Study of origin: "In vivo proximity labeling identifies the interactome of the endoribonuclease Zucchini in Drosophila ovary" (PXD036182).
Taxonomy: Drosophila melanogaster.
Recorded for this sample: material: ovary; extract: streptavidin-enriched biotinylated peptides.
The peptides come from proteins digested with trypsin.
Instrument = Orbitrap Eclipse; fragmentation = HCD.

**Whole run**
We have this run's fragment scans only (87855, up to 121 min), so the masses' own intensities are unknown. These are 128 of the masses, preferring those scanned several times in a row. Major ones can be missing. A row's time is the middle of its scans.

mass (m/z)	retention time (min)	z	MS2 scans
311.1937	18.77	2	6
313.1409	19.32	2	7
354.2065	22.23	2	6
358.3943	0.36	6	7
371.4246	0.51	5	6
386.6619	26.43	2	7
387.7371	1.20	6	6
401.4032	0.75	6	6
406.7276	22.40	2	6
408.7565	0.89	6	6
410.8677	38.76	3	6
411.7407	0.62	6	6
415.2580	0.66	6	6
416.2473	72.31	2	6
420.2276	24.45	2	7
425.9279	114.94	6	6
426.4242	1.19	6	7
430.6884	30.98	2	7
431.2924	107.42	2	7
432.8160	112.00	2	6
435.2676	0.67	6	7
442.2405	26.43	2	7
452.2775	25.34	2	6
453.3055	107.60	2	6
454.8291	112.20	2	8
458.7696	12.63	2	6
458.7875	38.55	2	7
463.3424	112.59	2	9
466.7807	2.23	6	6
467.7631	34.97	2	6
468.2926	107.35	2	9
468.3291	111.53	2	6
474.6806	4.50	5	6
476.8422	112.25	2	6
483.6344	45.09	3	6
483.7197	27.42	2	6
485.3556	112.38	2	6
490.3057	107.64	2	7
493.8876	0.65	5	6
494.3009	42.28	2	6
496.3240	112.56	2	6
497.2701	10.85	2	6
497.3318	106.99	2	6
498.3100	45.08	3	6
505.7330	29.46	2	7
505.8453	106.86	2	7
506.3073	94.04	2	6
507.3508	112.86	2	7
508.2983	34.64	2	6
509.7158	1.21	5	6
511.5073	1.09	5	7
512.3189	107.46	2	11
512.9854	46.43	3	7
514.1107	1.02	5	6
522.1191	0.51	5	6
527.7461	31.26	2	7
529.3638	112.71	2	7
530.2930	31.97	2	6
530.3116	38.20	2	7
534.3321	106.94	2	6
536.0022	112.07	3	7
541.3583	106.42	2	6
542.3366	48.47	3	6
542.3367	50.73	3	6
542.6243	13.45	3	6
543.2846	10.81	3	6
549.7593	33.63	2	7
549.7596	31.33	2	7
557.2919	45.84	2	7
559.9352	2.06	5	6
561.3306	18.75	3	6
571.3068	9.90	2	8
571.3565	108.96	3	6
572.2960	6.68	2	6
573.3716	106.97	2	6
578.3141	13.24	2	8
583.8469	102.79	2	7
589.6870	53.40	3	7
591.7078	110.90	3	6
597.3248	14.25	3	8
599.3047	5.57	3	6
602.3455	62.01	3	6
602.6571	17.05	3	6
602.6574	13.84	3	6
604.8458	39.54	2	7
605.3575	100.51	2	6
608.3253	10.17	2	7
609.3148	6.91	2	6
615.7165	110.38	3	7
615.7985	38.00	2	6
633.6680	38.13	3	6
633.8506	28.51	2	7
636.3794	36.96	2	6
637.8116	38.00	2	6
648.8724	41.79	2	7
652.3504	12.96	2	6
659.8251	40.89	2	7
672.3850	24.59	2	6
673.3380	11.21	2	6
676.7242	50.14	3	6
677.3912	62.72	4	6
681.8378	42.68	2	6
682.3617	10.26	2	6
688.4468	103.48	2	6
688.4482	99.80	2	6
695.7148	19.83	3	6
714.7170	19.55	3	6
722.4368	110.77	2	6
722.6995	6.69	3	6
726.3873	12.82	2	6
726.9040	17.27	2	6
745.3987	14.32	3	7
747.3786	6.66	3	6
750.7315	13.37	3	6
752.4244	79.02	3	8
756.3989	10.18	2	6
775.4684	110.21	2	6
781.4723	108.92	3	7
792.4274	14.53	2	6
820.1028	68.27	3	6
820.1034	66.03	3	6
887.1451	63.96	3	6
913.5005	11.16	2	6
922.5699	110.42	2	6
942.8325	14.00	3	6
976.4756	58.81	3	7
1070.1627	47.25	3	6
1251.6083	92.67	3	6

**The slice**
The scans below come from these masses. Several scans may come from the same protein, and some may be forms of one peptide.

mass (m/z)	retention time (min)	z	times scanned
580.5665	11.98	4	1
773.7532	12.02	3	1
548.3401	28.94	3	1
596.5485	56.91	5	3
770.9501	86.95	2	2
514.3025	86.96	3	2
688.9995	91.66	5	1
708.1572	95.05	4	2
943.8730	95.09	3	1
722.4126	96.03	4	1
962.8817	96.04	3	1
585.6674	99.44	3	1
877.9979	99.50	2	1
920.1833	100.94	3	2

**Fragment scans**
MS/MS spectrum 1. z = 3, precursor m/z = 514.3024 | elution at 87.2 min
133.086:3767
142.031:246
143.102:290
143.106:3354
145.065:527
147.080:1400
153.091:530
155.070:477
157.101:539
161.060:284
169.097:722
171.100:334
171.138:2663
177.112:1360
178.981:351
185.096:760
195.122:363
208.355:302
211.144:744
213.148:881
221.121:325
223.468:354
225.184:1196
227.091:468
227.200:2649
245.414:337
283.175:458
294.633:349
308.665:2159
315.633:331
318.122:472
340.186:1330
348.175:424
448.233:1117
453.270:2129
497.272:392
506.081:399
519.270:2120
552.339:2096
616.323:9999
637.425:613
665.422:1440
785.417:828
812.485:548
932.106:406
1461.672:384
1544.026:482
Top hit: PLELVLFLPALC[Carbamidomethyl]R - 99%
From: Large ribosomal subunit protein eL8 (RpL7A, P46223)
What each peak is: 169.097 [PA internal]; 211.144 [b2]; 308.665 [y5^2]; 318.122 [y2-NH3]; 340.186 [b3]; 448.233 [y3]; 453.270 [b4]; 519.270 [y4]; 552.339 [b5]; 616.323 [y5]; 637.425 [a6]; 665.422 [b6]; 812.485 [b7]

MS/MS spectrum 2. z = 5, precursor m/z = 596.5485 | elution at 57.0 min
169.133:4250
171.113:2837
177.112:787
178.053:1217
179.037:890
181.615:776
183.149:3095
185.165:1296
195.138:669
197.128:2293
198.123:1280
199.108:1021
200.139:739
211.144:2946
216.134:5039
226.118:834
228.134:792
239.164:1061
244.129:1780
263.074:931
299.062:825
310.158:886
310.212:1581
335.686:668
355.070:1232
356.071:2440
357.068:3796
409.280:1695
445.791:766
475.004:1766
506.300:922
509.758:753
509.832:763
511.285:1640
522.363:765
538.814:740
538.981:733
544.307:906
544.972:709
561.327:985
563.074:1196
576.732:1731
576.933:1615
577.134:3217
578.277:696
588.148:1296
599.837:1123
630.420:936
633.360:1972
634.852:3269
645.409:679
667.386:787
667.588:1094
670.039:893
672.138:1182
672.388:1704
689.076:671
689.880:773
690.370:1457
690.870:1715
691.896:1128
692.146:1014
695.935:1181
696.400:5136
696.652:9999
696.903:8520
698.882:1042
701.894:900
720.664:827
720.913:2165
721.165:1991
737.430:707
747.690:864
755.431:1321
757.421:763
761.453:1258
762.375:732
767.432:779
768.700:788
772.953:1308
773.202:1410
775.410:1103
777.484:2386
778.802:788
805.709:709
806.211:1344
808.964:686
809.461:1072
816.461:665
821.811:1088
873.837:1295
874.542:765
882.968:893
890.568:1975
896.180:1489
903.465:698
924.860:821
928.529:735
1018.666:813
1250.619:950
Top hit: VPPPIHQFSQTLDKTTAVKLFKLLEK - 90%
From: Large ribosomal subunit protein eL8 (RpL7A, P46223)
What each peak is: 169.133 [a2]; 197.128 [b2]; 445.791 [y7^2]; 509.832 [y8^2]; 576.732 [y25^5]; 576.933 [y25^5 M+1]; 577.134 [y25^5 M+2]; 630.420 [y5]; 645.409 [y11^2]; 695.935 [y12^2]; 737.430 [y19^3]; 777.484 [y6]; 890.568 [y7]; 1018.666 [y8]

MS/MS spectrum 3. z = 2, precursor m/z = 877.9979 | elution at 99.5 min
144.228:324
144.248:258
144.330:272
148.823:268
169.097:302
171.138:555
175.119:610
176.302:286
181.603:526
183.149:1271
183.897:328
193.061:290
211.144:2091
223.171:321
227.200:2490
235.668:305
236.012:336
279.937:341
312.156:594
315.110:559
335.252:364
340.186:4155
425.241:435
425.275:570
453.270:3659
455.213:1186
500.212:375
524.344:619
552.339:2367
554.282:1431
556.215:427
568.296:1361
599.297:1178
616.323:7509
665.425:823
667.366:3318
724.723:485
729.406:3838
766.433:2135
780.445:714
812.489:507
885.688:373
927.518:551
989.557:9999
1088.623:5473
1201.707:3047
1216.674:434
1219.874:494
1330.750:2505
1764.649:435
Against scan 1, the neutral mass is about 214.10 Da heavier. Shared peaks include that scan's y5. Moved by the same mass: scan 1's b2 to 425.241 (b4 here), b3 to 554.282 (b5 here), b4 to 667.366 (b6 here), b5 to 766.433 (b7 here).
Top hit: VDPLELVLFLPALC[Carbamidomethyl]R - 99%
From: Large ribosomal subunit protein eL8 (RpL7A, P46223)
What each peak is: 169.097 [PA internal]; 175.119 [y1]; 183.149 [PL-CO internal]; 211.144 [PL internal]; 312.156 [b3]; 340.186 [PLE internal]; 425.241 [b4]; 453.270 [PLEL internal]; 455.213 [DPLE internal]; 552.339 [PLELV internal]; 554.282 [b5]; 599.297 [y5-NH3]; 616.323 [y5]; 665.425 [PLELVL internal]; 667.366 [b6]; 729.406 [y6]; 766.433 [b7]; 989.557 [y8]; 1088.623 [y9]; 1201.707 [y10]; 1330.750 [y11]

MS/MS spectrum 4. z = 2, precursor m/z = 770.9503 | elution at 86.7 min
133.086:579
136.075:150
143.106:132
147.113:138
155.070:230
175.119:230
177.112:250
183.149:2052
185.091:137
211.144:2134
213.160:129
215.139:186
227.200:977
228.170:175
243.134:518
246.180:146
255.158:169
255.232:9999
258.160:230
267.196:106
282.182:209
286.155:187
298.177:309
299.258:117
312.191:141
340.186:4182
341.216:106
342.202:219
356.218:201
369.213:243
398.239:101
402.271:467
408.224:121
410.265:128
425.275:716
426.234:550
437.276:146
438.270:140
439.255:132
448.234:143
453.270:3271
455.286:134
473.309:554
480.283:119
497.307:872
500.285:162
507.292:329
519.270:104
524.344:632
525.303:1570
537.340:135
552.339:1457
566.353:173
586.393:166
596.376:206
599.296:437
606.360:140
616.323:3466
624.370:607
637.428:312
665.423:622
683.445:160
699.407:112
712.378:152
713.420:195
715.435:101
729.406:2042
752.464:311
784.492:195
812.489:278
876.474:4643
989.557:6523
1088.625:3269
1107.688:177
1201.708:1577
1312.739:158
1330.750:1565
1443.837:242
The same neutral mass as scan 1, in a different charge state. The peaks in common include that scan's b3, b4, b5, b6, b7, y3, y4 and y5.
Top hit: PLELVLFLPALC[Carbamidomethyl]R - 99%
From: Large ribosomal subunit protein eL8 (RpL7A, P46223)
What each peak is: 175.119 [y1]; 183.149 [a2]; 211.144 [b2]; 213.160 [LV internal]; 215.139 [LE-CO internal]; 243.134 [LE internal]; 282.182 [LPA internal]; 312.191 [a3]; 340.186 [b3]; 342.202 [ELV internal]; 356.218 [LEL internal]; 425.275 [a4]; 448.234 [y3]; 453.270 [b4]; 455.286 [LELV internal]; 473.309 [LVLF internal]; 519.270 [y4]; 524.344 [a5]; 552.339 [b5]; 599.296 [y5-NH3]; 616.323 [y5]; 637.428 [a6]; 665.423 [b6]; 712.378 [y6-NH3]; 713.420 [y12-H2O^2]; 729.406 [y6]; 784.492 [a7]; 812.489 [b7]; 876.474 [y7]; 989.557 [y8]; 1088.625 [y9]; 1201.708 [y10]; 1312.739 [y11-H2O]; 1330.750 [y11]; 1443.837 [y12]

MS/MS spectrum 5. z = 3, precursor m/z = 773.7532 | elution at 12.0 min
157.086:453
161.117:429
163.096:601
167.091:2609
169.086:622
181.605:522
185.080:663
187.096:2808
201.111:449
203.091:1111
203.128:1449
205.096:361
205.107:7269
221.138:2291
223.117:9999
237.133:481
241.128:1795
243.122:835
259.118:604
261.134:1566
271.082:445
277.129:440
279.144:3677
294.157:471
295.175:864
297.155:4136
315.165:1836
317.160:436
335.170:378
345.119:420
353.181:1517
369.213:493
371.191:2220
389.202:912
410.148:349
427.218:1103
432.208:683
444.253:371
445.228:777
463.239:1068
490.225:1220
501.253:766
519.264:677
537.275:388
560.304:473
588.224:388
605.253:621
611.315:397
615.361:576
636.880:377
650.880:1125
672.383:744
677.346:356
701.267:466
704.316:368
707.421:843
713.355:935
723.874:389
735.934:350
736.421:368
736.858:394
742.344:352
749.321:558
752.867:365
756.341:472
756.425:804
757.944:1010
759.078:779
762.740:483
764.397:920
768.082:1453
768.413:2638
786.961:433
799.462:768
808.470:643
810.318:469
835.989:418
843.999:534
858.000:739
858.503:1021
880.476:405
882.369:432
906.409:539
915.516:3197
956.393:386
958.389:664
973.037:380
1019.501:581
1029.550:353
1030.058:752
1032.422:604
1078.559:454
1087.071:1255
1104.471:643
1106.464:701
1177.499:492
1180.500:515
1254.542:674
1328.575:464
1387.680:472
Top hit: LVRRKTC[Carbamidomethyl]TTLALTTVDNNDK - 90%
From: Large ribosomal subunit protein eL8 (RpL7A, P46223)
What each peak is: 490.225 [y4]; 501.253 [y9-H2O^2]; 588.224 [y5-NH3]; 605.253 [y5]; 615.361 [b10^2]; 650.880 [b11^2]; 704.316 [y6]; 707.421 [b12^2]; 757.944 [b13^2]; 768.082 [p-NH3^3]; 768.413 [p-NH3^3 M+1]; 799.462 [b14-H2O^2]; 808.470 [b14^2]; 858.000 [b15^2]; 858.503 [b15^2 M+1]; 906.409 [y8]; 915.516 [b16^2]; 1019.501 [y9]; 1029.550 [b18^2]; 1030.058 [b18^2 M+1]; 1078.559 [b19-NH3^2]; 1087.071 [b19^2]

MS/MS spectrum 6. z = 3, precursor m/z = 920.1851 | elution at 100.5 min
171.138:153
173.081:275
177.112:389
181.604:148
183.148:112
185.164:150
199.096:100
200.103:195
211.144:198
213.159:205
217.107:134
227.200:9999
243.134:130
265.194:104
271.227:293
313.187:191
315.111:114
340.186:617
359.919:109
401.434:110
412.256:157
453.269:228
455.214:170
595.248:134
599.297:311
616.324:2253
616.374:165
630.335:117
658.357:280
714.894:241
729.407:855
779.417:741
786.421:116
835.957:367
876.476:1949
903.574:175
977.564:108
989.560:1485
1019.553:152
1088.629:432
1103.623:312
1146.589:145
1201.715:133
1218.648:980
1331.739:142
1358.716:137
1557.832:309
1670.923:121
Relative to scan 3, the neutral mass is about 1003.55 Da heavier. Shared peaks include that scan's y5, y6, y8, y9 and y10. Shifted by that mass: scan 3's b5 to 1557.832 (b14 here), b6 to 1670.923 (b15 here).
Top hit: AQLVVIAH[Carbamidomethyl]DVDPLELVLFLPALC[Carbamidomethyl]R - 60%; else AQLVVIAHD[Carbamidomethyl]VDPLELVLFLPALC[Carbamidomethyl]R - 5%
From: Large ribosomal subunit protein eL8 (RpL7A, P46223), if the peptide is right
What each peak is for the first candidate: 183.148 [PL-CO internal]; 185.164 [LV-CO internal]; 200.103 [b2]; 211.144 [PL internal]; 213.159 [LV internal]; 243.134 [LE internal]; 313.187 [b3]; 340.186 [PLE internal]; 412.256 [b4]; 453.269 [PLEL internal]; 455.214 [DPLE internal]; 599.297 [y5-NH3]; 616.324 [y5]; 658.357 [b12^2]; 714.894 [b13^2]; 729.407 [y6]; 779.417 [b14^2]; 835.957 [b15^2]; 876.476 [y7]; 989.560 [y8]; 1088.629 [y9]; 1103.623 [b10]; 1201.715 [y10]; 1218.648 [b11]; 1557.832 [b14]; 1670.923 [b15]

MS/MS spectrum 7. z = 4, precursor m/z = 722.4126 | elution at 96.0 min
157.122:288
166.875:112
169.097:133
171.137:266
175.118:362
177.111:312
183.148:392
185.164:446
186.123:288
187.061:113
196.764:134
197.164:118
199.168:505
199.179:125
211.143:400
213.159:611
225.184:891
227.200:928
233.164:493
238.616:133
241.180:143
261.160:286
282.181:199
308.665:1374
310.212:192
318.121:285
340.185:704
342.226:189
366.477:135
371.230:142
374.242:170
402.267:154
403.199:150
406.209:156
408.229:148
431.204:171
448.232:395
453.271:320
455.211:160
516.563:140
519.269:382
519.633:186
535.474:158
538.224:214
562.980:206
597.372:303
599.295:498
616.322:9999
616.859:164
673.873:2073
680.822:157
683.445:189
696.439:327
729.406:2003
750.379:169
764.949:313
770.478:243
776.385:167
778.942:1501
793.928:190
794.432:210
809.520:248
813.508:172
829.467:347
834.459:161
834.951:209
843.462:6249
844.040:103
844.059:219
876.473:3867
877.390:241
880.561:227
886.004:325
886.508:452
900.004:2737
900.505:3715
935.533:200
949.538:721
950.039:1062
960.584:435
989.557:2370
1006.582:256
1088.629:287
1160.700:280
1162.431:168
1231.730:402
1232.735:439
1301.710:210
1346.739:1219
Against scan 3, this peptide measures about 1131.64 Da heavier. The peaks in common include scan 3's y1, y5, y6, y8 and y9.
Top hit: K[Carbamidomethyl]AQLVVIAHDVDPLELVLFLPALC[Carbamidomethyl]R - 60%; else [Carbamidomethyl]-KAQLVVIAHDVDPLELVLFLPALC[Carbamidomethyl]R - 30%
From: Large ribosomal subunit protein eL8 (RpL7A, P46223)
What each peak is for the first candidate: 169.097 [PA internal]; 175.118 [y1]; 183.148 [PL-CO internal]; 185.164 [LV-CO internal]; 211.143 [PL internal]; 213.159 [LV internal]; 233.164 [LF-CO internal]; 261.160 [LF internal]; 282.181 [LPA internal]; 308.665 [y5^2]; 318.121 [y2-NH3]; 340.185 [PLE internal]; 374.242 [LFL internal]; 431.204 [y3-NH3]; 448.232 [y3]; 453.271 [PLEL internal]; 455.211 [DPLE internal]; 519.269 [y4]; 519.633 [b14^3]; 597.372 [b5]; 599.295 [y5-NH3]; 616.322 [y5]; 673.873 [b12^2]; 696.439 [b6]; 729.406 [y6]; 778.942 [b14^2]; 809.520 [b7]; 834.459 [b15-H2O^2]; 834.951 [b15-NH3^2]; 843.462 [b15^2]; 876.473 [y7]; 880.561 [b8]; 900.004 [b16^2]; 900.505 [b16^2 M+1]; 949.538 [b17^2]; 950.039 [b17^2 M+1]; 989.557 [y8]; 1088.629 [y9]; 1346.739 [b12]

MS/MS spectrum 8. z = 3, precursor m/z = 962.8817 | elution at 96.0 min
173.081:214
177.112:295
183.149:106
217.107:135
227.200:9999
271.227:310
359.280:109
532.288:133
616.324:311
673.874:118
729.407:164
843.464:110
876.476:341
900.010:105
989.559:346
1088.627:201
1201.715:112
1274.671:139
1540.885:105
Top hit: [Carbamidomethyl]-KAQLVVIAHDVDPLELVLFLPALC[Carbamidomethyl]R - 20%; else KAQLVVIAH[Carbamidomethyl]DVDPLELVLFLPALC[Carbamidomethyl]R - 5%; else K[Carbamidomethyl]AQLVVIAHDVDPLELVLFLPALC[Carbamidomethyl]R - 5%
From: Large ribosomal subunit protein eL8 (RpL7A, P46223), if the peptide is right
What each peak is for the first candidate: 616.324 [y5]; 673.874 [b12^2]; 729.407 [y6]; 843.464 [b15^2]; 876.476 [y7]; 900.010 [b16^2]; 989.559 [y8]; 1088.627 [y9]; 1201.715 [y10]; 1540.885 [y13]

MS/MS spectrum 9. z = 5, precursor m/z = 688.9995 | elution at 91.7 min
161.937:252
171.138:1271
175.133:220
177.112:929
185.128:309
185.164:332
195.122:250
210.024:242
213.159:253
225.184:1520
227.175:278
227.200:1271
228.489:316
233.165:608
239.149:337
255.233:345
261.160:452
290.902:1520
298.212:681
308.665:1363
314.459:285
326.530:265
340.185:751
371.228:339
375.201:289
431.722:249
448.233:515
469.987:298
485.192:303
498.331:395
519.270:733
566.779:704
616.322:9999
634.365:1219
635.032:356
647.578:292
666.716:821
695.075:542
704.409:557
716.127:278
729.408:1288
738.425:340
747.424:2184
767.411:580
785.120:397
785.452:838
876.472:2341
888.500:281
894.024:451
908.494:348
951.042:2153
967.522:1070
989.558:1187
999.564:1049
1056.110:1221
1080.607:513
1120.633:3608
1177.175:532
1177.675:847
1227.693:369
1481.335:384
Relative to scan 3, this peptide measures about 1685.98 Da heavier. Recurring here: scan 3's y5, y6 and y8.
Top hit: LIEQKKAQLVVIAHDVDPLELVLFLPALC[Carbamidomethyl]R - 90%
From: Large ribosomal subunit protein eL8 (RpL7A, P46223)
What each peak is: 185.164 [LV-CO internal]; 213.159 [LV internal]; 227.175 [b2]; 233.165 [LF-CO internal]; 261.160 [LF internal]; 308.665 [y5^2]; 340.185 [PLE internal]; 448.233 [y3]; 519.270 [y4]; 616.322 [y5]; 634.365 [b17^3]; 666.716 [b18^3]; 704.409 [b19^3]; 729.408 [y6]; 747.424 [b20^3]; 785.120 [b21^3]; 785.452 [b21^3 M+1]; 876.472 [y7]; 951.042 [b17^2]; 989.558 [y8]; 999.564 [b18^2]; 1056.110 [b19^2]; 1120.633 [b20^2]; 1177.175 [b21^2]; 1177.675 [b21^2 M+1]
Probably mixed in: LALLSLFGVLM[Oxidation]GK, charge 2, m/z 689.41; its peaks: 185.128 [b2]; 298.212 [b3]; 498.331 [b5]; 767.411 [y7]; 967.522 [y9]; 1080.607 [y10]

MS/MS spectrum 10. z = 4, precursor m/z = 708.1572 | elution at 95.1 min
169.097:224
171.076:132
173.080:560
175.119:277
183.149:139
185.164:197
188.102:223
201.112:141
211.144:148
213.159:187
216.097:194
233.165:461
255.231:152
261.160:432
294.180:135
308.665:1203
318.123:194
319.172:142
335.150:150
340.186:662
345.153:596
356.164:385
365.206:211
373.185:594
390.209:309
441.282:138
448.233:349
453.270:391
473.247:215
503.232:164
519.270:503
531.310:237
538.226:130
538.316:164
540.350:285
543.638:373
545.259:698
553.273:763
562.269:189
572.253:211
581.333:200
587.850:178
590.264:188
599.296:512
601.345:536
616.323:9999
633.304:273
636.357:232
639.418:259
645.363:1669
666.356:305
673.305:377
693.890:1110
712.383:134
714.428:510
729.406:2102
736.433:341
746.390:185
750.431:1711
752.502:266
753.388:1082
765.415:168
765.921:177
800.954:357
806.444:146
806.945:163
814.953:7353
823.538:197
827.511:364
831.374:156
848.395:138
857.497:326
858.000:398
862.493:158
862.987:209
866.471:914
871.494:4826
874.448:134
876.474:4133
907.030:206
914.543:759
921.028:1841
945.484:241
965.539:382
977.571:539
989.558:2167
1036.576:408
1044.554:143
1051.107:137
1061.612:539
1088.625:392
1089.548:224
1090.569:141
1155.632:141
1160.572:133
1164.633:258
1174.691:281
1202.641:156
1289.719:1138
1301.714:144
Against scan 9, this peptide measures about 611.36 Da lighter. The peaks in common include that scan's y3, y4, y5, y5^2, y6, y7 and y8. Shifted by that mass, divided by the ion's charge: scan 9's b17^2 to 645.363 (b12^2 here), b18^2 to 693.890 (b13^2 here), b19^2 to 750.431 (b14^2 here), b20^2 to 814.953 (b15^2 here), b20^3 to 543.638 (b15^3 here).
Top hit: KAQLVVIAHDVDPLELVLFLPALC[Carbamidomethyl]R - 99%
From: Large ribosomal subunit protein eL8 (RpL7A, P46223)
What each peak is: 169.097 [PA internal]; 175.119 [y1]; 183.149 [PL-CO internal]; 185.164 [LV-CO internal]; 211.144 [PL internal]; 213.159 [LV internal]; 233.165 [LF-CO internal]; 261.160 [LF internal]; 308.665 [y5^2]; 318.123 [y2-NH3]; 335.150 [y2]; 340.186 [PLE internal]; 365.206 [y6^2]; 441.282 [b4]; 448.233 [y3]; 453.270 [PLEL internal]; 519.270 [y4]; 538.316 [b10^2]; 540.350 [b5]; 543.638 [b15^3]; 581.333 [b16^3]; 587.850 [b11^2]; 599.296 [y5-NH3]; 616.323 [y5]; 636.357 [b12-H2O^2]; 639.418 [b6]; 645.363 [b12^2]; 693.890 [b13^2]; 712.383 [y6-NH3]; 729.406 [y6]; 750.431 [b14^2]; 752.502 [b7]; 806.444 [b15-NH3^2]; 806.945 [b15-NH3^2 M+1]; 814.953 [b15^2]; 823.538 [b8]; 862.493 [b16-H2O^2]; 862.987 [b16-NH3^2]; 871.494 [b16^2]; 876.474 [y7]; 921.028 [b17^2]; 977.571 [b18^2]; 989.558 [y8]; 1051.107 [b19^2]; 1088.625 [y9]; 1174.691 [b11]; 1289.719 [b12]

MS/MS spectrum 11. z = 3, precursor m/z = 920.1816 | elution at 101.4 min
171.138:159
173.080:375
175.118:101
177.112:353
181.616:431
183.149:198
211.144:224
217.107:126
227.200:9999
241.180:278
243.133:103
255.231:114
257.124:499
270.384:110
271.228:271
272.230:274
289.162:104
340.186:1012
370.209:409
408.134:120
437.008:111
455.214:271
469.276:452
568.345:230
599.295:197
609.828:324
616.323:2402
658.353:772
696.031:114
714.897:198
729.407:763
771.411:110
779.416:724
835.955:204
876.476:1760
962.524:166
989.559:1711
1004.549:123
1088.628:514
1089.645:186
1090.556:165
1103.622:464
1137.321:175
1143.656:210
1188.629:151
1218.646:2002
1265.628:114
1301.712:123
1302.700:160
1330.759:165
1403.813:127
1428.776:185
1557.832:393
Compared with scan 10, the neutral mass is about 71.08 Da lighter. The peaks in common include scan 10's y1, y5, y6, y7, y8 and y9. Moved by the same mass: that scan's b4 to 370.209 (b3 here), b5 to 469.276 (b4 here), b6 to 568.345 (b5 here), b11 to 1103.622 (b10 here), b12 to 1218.646 (b11 here).
Top hit: [Carbamidomethyl]-AQLVVIAHDVDPLELVLFLPALC[Carbamidomethyl]R - 60%
From: Large ribosomal subunit protein eL8 (RpL7A, P46223), if the peptide is right
What each peak is: 175.118 [y1]; 183.149 [PL-CO internal]; 211.144 [PL internal]; 243.133 [LE internal]; 257.124 [b2]; 340.186 [PLE internal]; 370.209 [b3]; 455.214 [DPLE internal]; 469.276 [b4]; 568.345 [b5]; 599.295 [y5-NH3]; 609.828 [b11^2]; 616.323 [y5]; 658.353 [b12^2]; 714.897 [b13^2]; 729.407 [y6]; 779.416 [b14^2]; 835.955 [b15^2]; 876.476 [y7]; 989.559 [y8]; 1004.549 [b9]; 1088.628 [y9]; 1103.622 [b10]; 1218.646 [b11]; 1330.759 [y11]; 1428.776 [b13]; 1557.832 [b14]

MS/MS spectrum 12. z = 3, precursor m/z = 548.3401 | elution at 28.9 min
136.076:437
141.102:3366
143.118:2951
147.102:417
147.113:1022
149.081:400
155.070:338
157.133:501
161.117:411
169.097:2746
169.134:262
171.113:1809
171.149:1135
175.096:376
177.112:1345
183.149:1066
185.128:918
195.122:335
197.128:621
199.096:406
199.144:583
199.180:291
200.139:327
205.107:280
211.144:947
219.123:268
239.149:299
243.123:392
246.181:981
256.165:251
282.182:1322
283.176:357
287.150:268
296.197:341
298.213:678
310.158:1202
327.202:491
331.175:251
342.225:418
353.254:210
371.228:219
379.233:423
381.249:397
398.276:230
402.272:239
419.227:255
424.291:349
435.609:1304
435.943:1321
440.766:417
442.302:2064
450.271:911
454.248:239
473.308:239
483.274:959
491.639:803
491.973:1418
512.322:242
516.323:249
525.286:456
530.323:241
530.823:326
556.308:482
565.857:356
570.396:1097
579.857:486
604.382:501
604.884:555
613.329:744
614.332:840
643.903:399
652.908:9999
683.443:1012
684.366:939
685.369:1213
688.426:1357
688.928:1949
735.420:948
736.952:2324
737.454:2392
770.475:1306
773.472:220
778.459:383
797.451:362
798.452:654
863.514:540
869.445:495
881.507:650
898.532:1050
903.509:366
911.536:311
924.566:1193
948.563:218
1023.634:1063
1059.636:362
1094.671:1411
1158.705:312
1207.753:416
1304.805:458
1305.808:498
Top hit: VAPAPLAVK[Biotin]KPVVK - 85%
From: Large ribosomal subunit protein eL8 (RpL7A, P46223)
What each peak is: 143.118 [a2]; 147.113 [y1]; 171.113 [b2]; 246.181 [y2]; 282.182 [APL internal]; 296.197 [PVV internal]; 379.233 [PAPL internal]; 381.249 [PLAV internal]; 424.291 [y4-H2O]; 442.302 [y4]; 450.271 [PAPLA internal]; 491.639 [y12^3]; 491.973 [y12^3 M+1]; 512.322 [y7^2]; 525.286 [AVK[Biotin] internal]; 570.396 [y5]; 604.382 [y9^2]; 604.884 [y9^2 M+1]; 652.908 [y10^2]; 688.426 [y11^2]; 688.928 [y11^2 M+1]; 735.420 [PLAVK[Biotin] internal]; 736.952 [y12^2]; 737.454 [y12^2 M+1]; 863.514 [PLAVK[Biotin]K internal]; 924.566 [y6]; 1023.634 [y7]; 1094.671 [y8]; 1207.753 [y9]; 1304.805 [y10]; 1305.808 [y10 M+1]

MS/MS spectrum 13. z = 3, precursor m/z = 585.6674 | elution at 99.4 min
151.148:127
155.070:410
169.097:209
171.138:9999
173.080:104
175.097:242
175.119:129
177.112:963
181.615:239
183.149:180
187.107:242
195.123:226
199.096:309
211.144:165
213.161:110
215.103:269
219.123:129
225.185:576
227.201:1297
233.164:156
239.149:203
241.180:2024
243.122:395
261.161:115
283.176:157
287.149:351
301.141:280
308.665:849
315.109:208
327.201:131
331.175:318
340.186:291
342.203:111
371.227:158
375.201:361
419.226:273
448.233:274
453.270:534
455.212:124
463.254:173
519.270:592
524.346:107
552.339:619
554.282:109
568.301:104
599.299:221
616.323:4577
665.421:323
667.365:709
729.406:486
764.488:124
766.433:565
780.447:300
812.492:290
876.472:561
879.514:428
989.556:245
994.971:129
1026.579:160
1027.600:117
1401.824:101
The same neutral mass as scan 3, in a different charge state and at about the same time. Shared peaks include scan 3's b5, b6, b7, y1, y5, y6 and y8.
Top hit: VDPLELVLFLPALC[Carbamidomethyl]R - 99%
From: Large ribosomal subunit protein eL8 (RpL7A, P46223)
What each peak is: 175.119 [y1]; 187.107 [a2]; 215.103 [b2]; 308.665 [y5^2]; 340.186 [PLE internal]; 342.203 [ELV internal]; 448.233 [y3]; 453.270 [PLEL internal]; 455.212 [DPLE internal]; 519.270 [y4]; 552.339 [PLELV internal]; 554.282 [b5]; 599.299 [y5-NH3]; 616.323 [y5]; 665.421 [PLELVL internal]; 667.365 [b6]; 729.406 [y6]; 766.433 [b7]; 876.472 [y7]; 879.514 [b8]; 989.556 [y8]; 1026.579 [b9]

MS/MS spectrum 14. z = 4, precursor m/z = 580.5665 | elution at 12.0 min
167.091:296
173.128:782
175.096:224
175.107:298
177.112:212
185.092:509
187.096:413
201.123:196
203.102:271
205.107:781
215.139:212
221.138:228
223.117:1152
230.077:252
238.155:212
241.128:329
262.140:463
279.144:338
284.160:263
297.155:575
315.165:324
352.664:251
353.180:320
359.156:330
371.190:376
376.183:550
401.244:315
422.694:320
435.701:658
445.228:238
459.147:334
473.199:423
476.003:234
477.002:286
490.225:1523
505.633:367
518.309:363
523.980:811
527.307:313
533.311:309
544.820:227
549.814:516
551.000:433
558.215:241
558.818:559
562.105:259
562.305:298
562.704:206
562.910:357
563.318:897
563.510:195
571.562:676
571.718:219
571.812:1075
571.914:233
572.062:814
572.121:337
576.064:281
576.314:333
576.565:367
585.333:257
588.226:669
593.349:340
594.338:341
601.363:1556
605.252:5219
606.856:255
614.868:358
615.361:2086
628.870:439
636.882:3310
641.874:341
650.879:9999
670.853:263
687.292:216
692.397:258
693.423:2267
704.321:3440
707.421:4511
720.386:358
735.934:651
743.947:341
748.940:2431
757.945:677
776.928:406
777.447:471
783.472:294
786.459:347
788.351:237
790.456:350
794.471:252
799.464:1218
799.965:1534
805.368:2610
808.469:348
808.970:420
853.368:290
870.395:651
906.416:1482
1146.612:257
The same neutral mass as scan 5, at another charge and at about the same time. The peaks in common include scan 5's b11^2, b12^2, b13^2, b14^2, y4, y5, y6 and y8.
Top hit: LVRRKTC[Carbamidomethyl]TTLALTTVDNNDK - 99%
From: Large ribosomal subunit protein eL8 (RpL7A, P46223)
What each peak is: 173.128 [TV-CO internal]; 175.107 [TT-CO internal]; 185.092 [TT-H2O internal]; 201.123 [TV internal]; 203.102 [TT internal]; 215.139 [TL internal]; 230.077 [DN internal]; 262.140 [y2]; 352.664 [y6^2]; 359.156 [y3-NH3]; 376.183 [y3]; 459.147 [DNND internal]; 473.199 [y4-NH3]; 490.225 [y4]; 505.633 [b13^3]; 549.814 [b9-H2O^2]; 558.818 [b9^2]; 576.064 [p-H2O^4]; 576.314 [p-NH3^4]; 576.565 [p-NH3^4 M+1]; 588.226 [y5-NH3]; 605.252 [y5]; 615.361 [b10^2]; 641.874 [b11-H2O^2]; 650.879 [b11^2]; 687.292 [y6-NH3]; 704.321 [y6]; 707.421 [b12^2]; 748.940 [b13-H2O^2]; 757.945 [b13^2]; 799.464 [b14-H2O^2]; 799.965 [b14-H2O^2 M+1]; 805.368 [y7]; 808.469 [b14^2]; 808.970 [b14^2 M+1]; 906.416 [y8]

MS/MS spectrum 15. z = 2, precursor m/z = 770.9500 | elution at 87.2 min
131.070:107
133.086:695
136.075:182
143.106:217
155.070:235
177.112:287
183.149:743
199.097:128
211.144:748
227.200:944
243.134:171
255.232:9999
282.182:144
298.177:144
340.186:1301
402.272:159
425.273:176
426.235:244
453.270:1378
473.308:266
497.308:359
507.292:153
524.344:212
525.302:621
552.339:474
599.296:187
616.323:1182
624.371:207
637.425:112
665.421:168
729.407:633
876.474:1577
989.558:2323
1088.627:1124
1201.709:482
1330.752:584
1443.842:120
The same neutral mass as scan 1, in a different charge state and at about the same time. The peaks in common include that scan's b2, b3, b4, b5, b6 and y5.
Top hit: PLELVLFLPALC[Carbamidomethyl]R - 99%
From: Large ribosomal subunit protein eL8 (RpL7A, P46223)
What each peak is: 183.149 [a2]; 211.144 [b2]; 243.134 [LE internal]; 282.182 [LPA internal]; 340.186 [b3]; 425.273 [a4]; 453.270 [b4]; 473.308 [LVLF internal]; 524.344 [a5]; 552.339 [b5]; 599.296 [y5-NH3]; 616.323 [y5]; 637.425 [a6]; 665.421 [b6]; 729.407 [y6]; 876.474 [y7]; 989.558 [y8]; 1088.627 [y9]; 1201.709 [y10]; 1330.752 [y11]; 1443.842 [y12]

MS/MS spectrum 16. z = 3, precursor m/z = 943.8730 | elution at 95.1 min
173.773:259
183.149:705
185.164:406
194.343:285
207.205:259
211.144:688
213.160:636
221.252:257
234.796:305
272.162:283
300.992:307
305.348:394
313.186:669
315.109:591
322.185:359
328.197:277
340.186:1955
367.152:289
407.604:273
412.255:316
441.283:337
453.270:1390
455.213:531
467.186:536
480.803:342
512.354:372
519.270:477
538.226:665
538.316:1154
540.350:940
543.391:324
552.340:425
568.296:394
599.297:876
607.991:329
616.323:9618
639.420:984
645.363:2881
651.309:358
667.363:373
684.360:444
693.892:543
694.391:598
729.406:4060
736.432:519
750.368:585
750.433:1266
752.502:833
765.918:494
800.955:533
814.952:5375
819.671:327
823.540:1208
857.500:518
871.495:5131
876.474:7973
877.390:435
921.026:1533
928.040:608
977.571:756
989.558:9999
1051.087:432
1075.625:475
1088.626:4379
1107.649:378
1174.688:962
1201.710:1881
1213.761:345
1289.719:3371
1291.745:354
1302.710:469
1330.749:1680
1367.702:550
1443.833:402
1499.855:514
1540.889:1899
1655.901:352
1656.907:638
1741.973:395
Same neutral mass as scan 10, in a different charge state and at about the same time. The peaks in common include scan 10's b17^2, b18^2, y4, y5, y6, y7, y8 and y9.
Top hit: KAQLVVIAHDVDPLELVLFLPALC[Carbamidomethyl]R - 99%
From: Large ribosomal subunit protein eL8 (RpL7A, P46223)
What each peak is: 183.149 [PL-CO internal]; 185.164 [LV-CO internal]; 211.144 [PL internal]; 213.160 [LV internal]; 313.186 [AQL internal]; 322.185 [IAH internal]; 328.197 [b3]; 340.186 [PLE internal]; 412.255 [AQLV internal]; 441.283 [b4]; 453.270 [PLEL internal]; 455.213 [DPLE internal]; 467.186 [HDVD internal]; 480.803 [b9^2]; 512.354 [a5]; 519.270 [y4]; 538.316 [b10^2]; 540.350 [b5]; 552.340 [PLELV internal]; 599.297 [y5-NH3]; 616.323 [y5]; 639.420 [b6]; 645.363 [b12^2]; 693.892 [b13^2]; 694.391 [b13^2 M+1]; 729.406 [y6]; 750.433 [b14^2]; 752.502 [b7]; 814.952 [b15^2]; 823.540 [b8]; 871.495 [b16^2]; 876.474 [y7]; 921.026 [b17^2]; 977.571 [b18^2]; 989.558 [y8]; 1075.625 [b10]; 1088.626 [y9]; 1107.649 [b20^2]; 1174.688 [b11]; 1201.710 [y10]; 1289.719 [b12]; 1330.749 [y11]; 1443.833 [y12]; 1499.855 [b14]; 1540.889 [y13]; 1655.901 [y14]; 1656.907 [y14 M+1]; 1741.973 [b16]

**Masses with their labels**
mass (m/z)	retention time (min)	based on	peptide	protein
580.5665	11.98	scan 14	LVRRKTC[Carbamidomethyl]TTLALTTVDNNDK	RpL7A
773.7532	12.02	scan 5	LVRRKTC[Carbamidomethyl]TTLALTTVDNNDK	RpL7A
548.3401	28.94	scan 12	VAPAPLAVK[Biotin]KPVVK	RpL7A
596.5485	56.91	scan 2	VPPPIHQFSQTLDKTTAVKLFKLLEK	RpL7A
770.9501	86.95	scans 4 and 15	PLELVLFLPALC[Carbamidomethyl]R	RpL7A
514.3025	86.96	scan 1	PLELVLFLPALC[Carbamidomethyl]R	RpL7A
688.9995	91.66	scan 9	LIEQKKAQLVVIAHDVDPLELVLFLPALC[Carbamidomethyl]R	RpL7A
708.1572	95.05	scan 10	KAQLVVIAHDVDPLELVLFLPALC[Carbamidomethyl]R	RpL7A
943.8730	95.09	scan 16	KAQLVVIAHDVDPLELVLFLPALC[Carbamidomethyl]R	RpL7A
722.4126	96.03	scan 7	K[Carbamidomethyl]AQLVVIAHDVDPLELVLFLPALC[Carbamidomethyl]R (site uncertain)	RpL7A
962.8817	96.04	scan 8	[Carbamidomethyl]-KAQLVVIAHDVDPLELVLFLPALC[Carbamidomethyl]R (only a guess)	RpL7A, if the peptide is right
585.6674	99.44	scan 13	VDPLELVLFLPALC[Carbamidomethyl]R	RpL7A
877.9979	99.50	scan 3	VDPLELVLFLPALC[Carbamidomethyl]R	RpL7A
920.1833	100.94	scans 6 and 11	AQLVVIAH[Carbamidomethyl]DVDPLELVLFLPALC[Carbamidomethyl]R (uncertain)	RpL7A, if the peptide is right

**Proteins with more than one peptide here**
- Scans 1, 2, 3, 4, 5, 7, 9, 10, 12, 13, 14, 15 and 16: 7 peptides of Large ribosomal subunit protein eL8 (RpL7A, P46223). These scans cover residues 17-30, 81-106, 151-180 and 198-217 of its 271 residues. Scans 6, 8 and 11 may belong here too.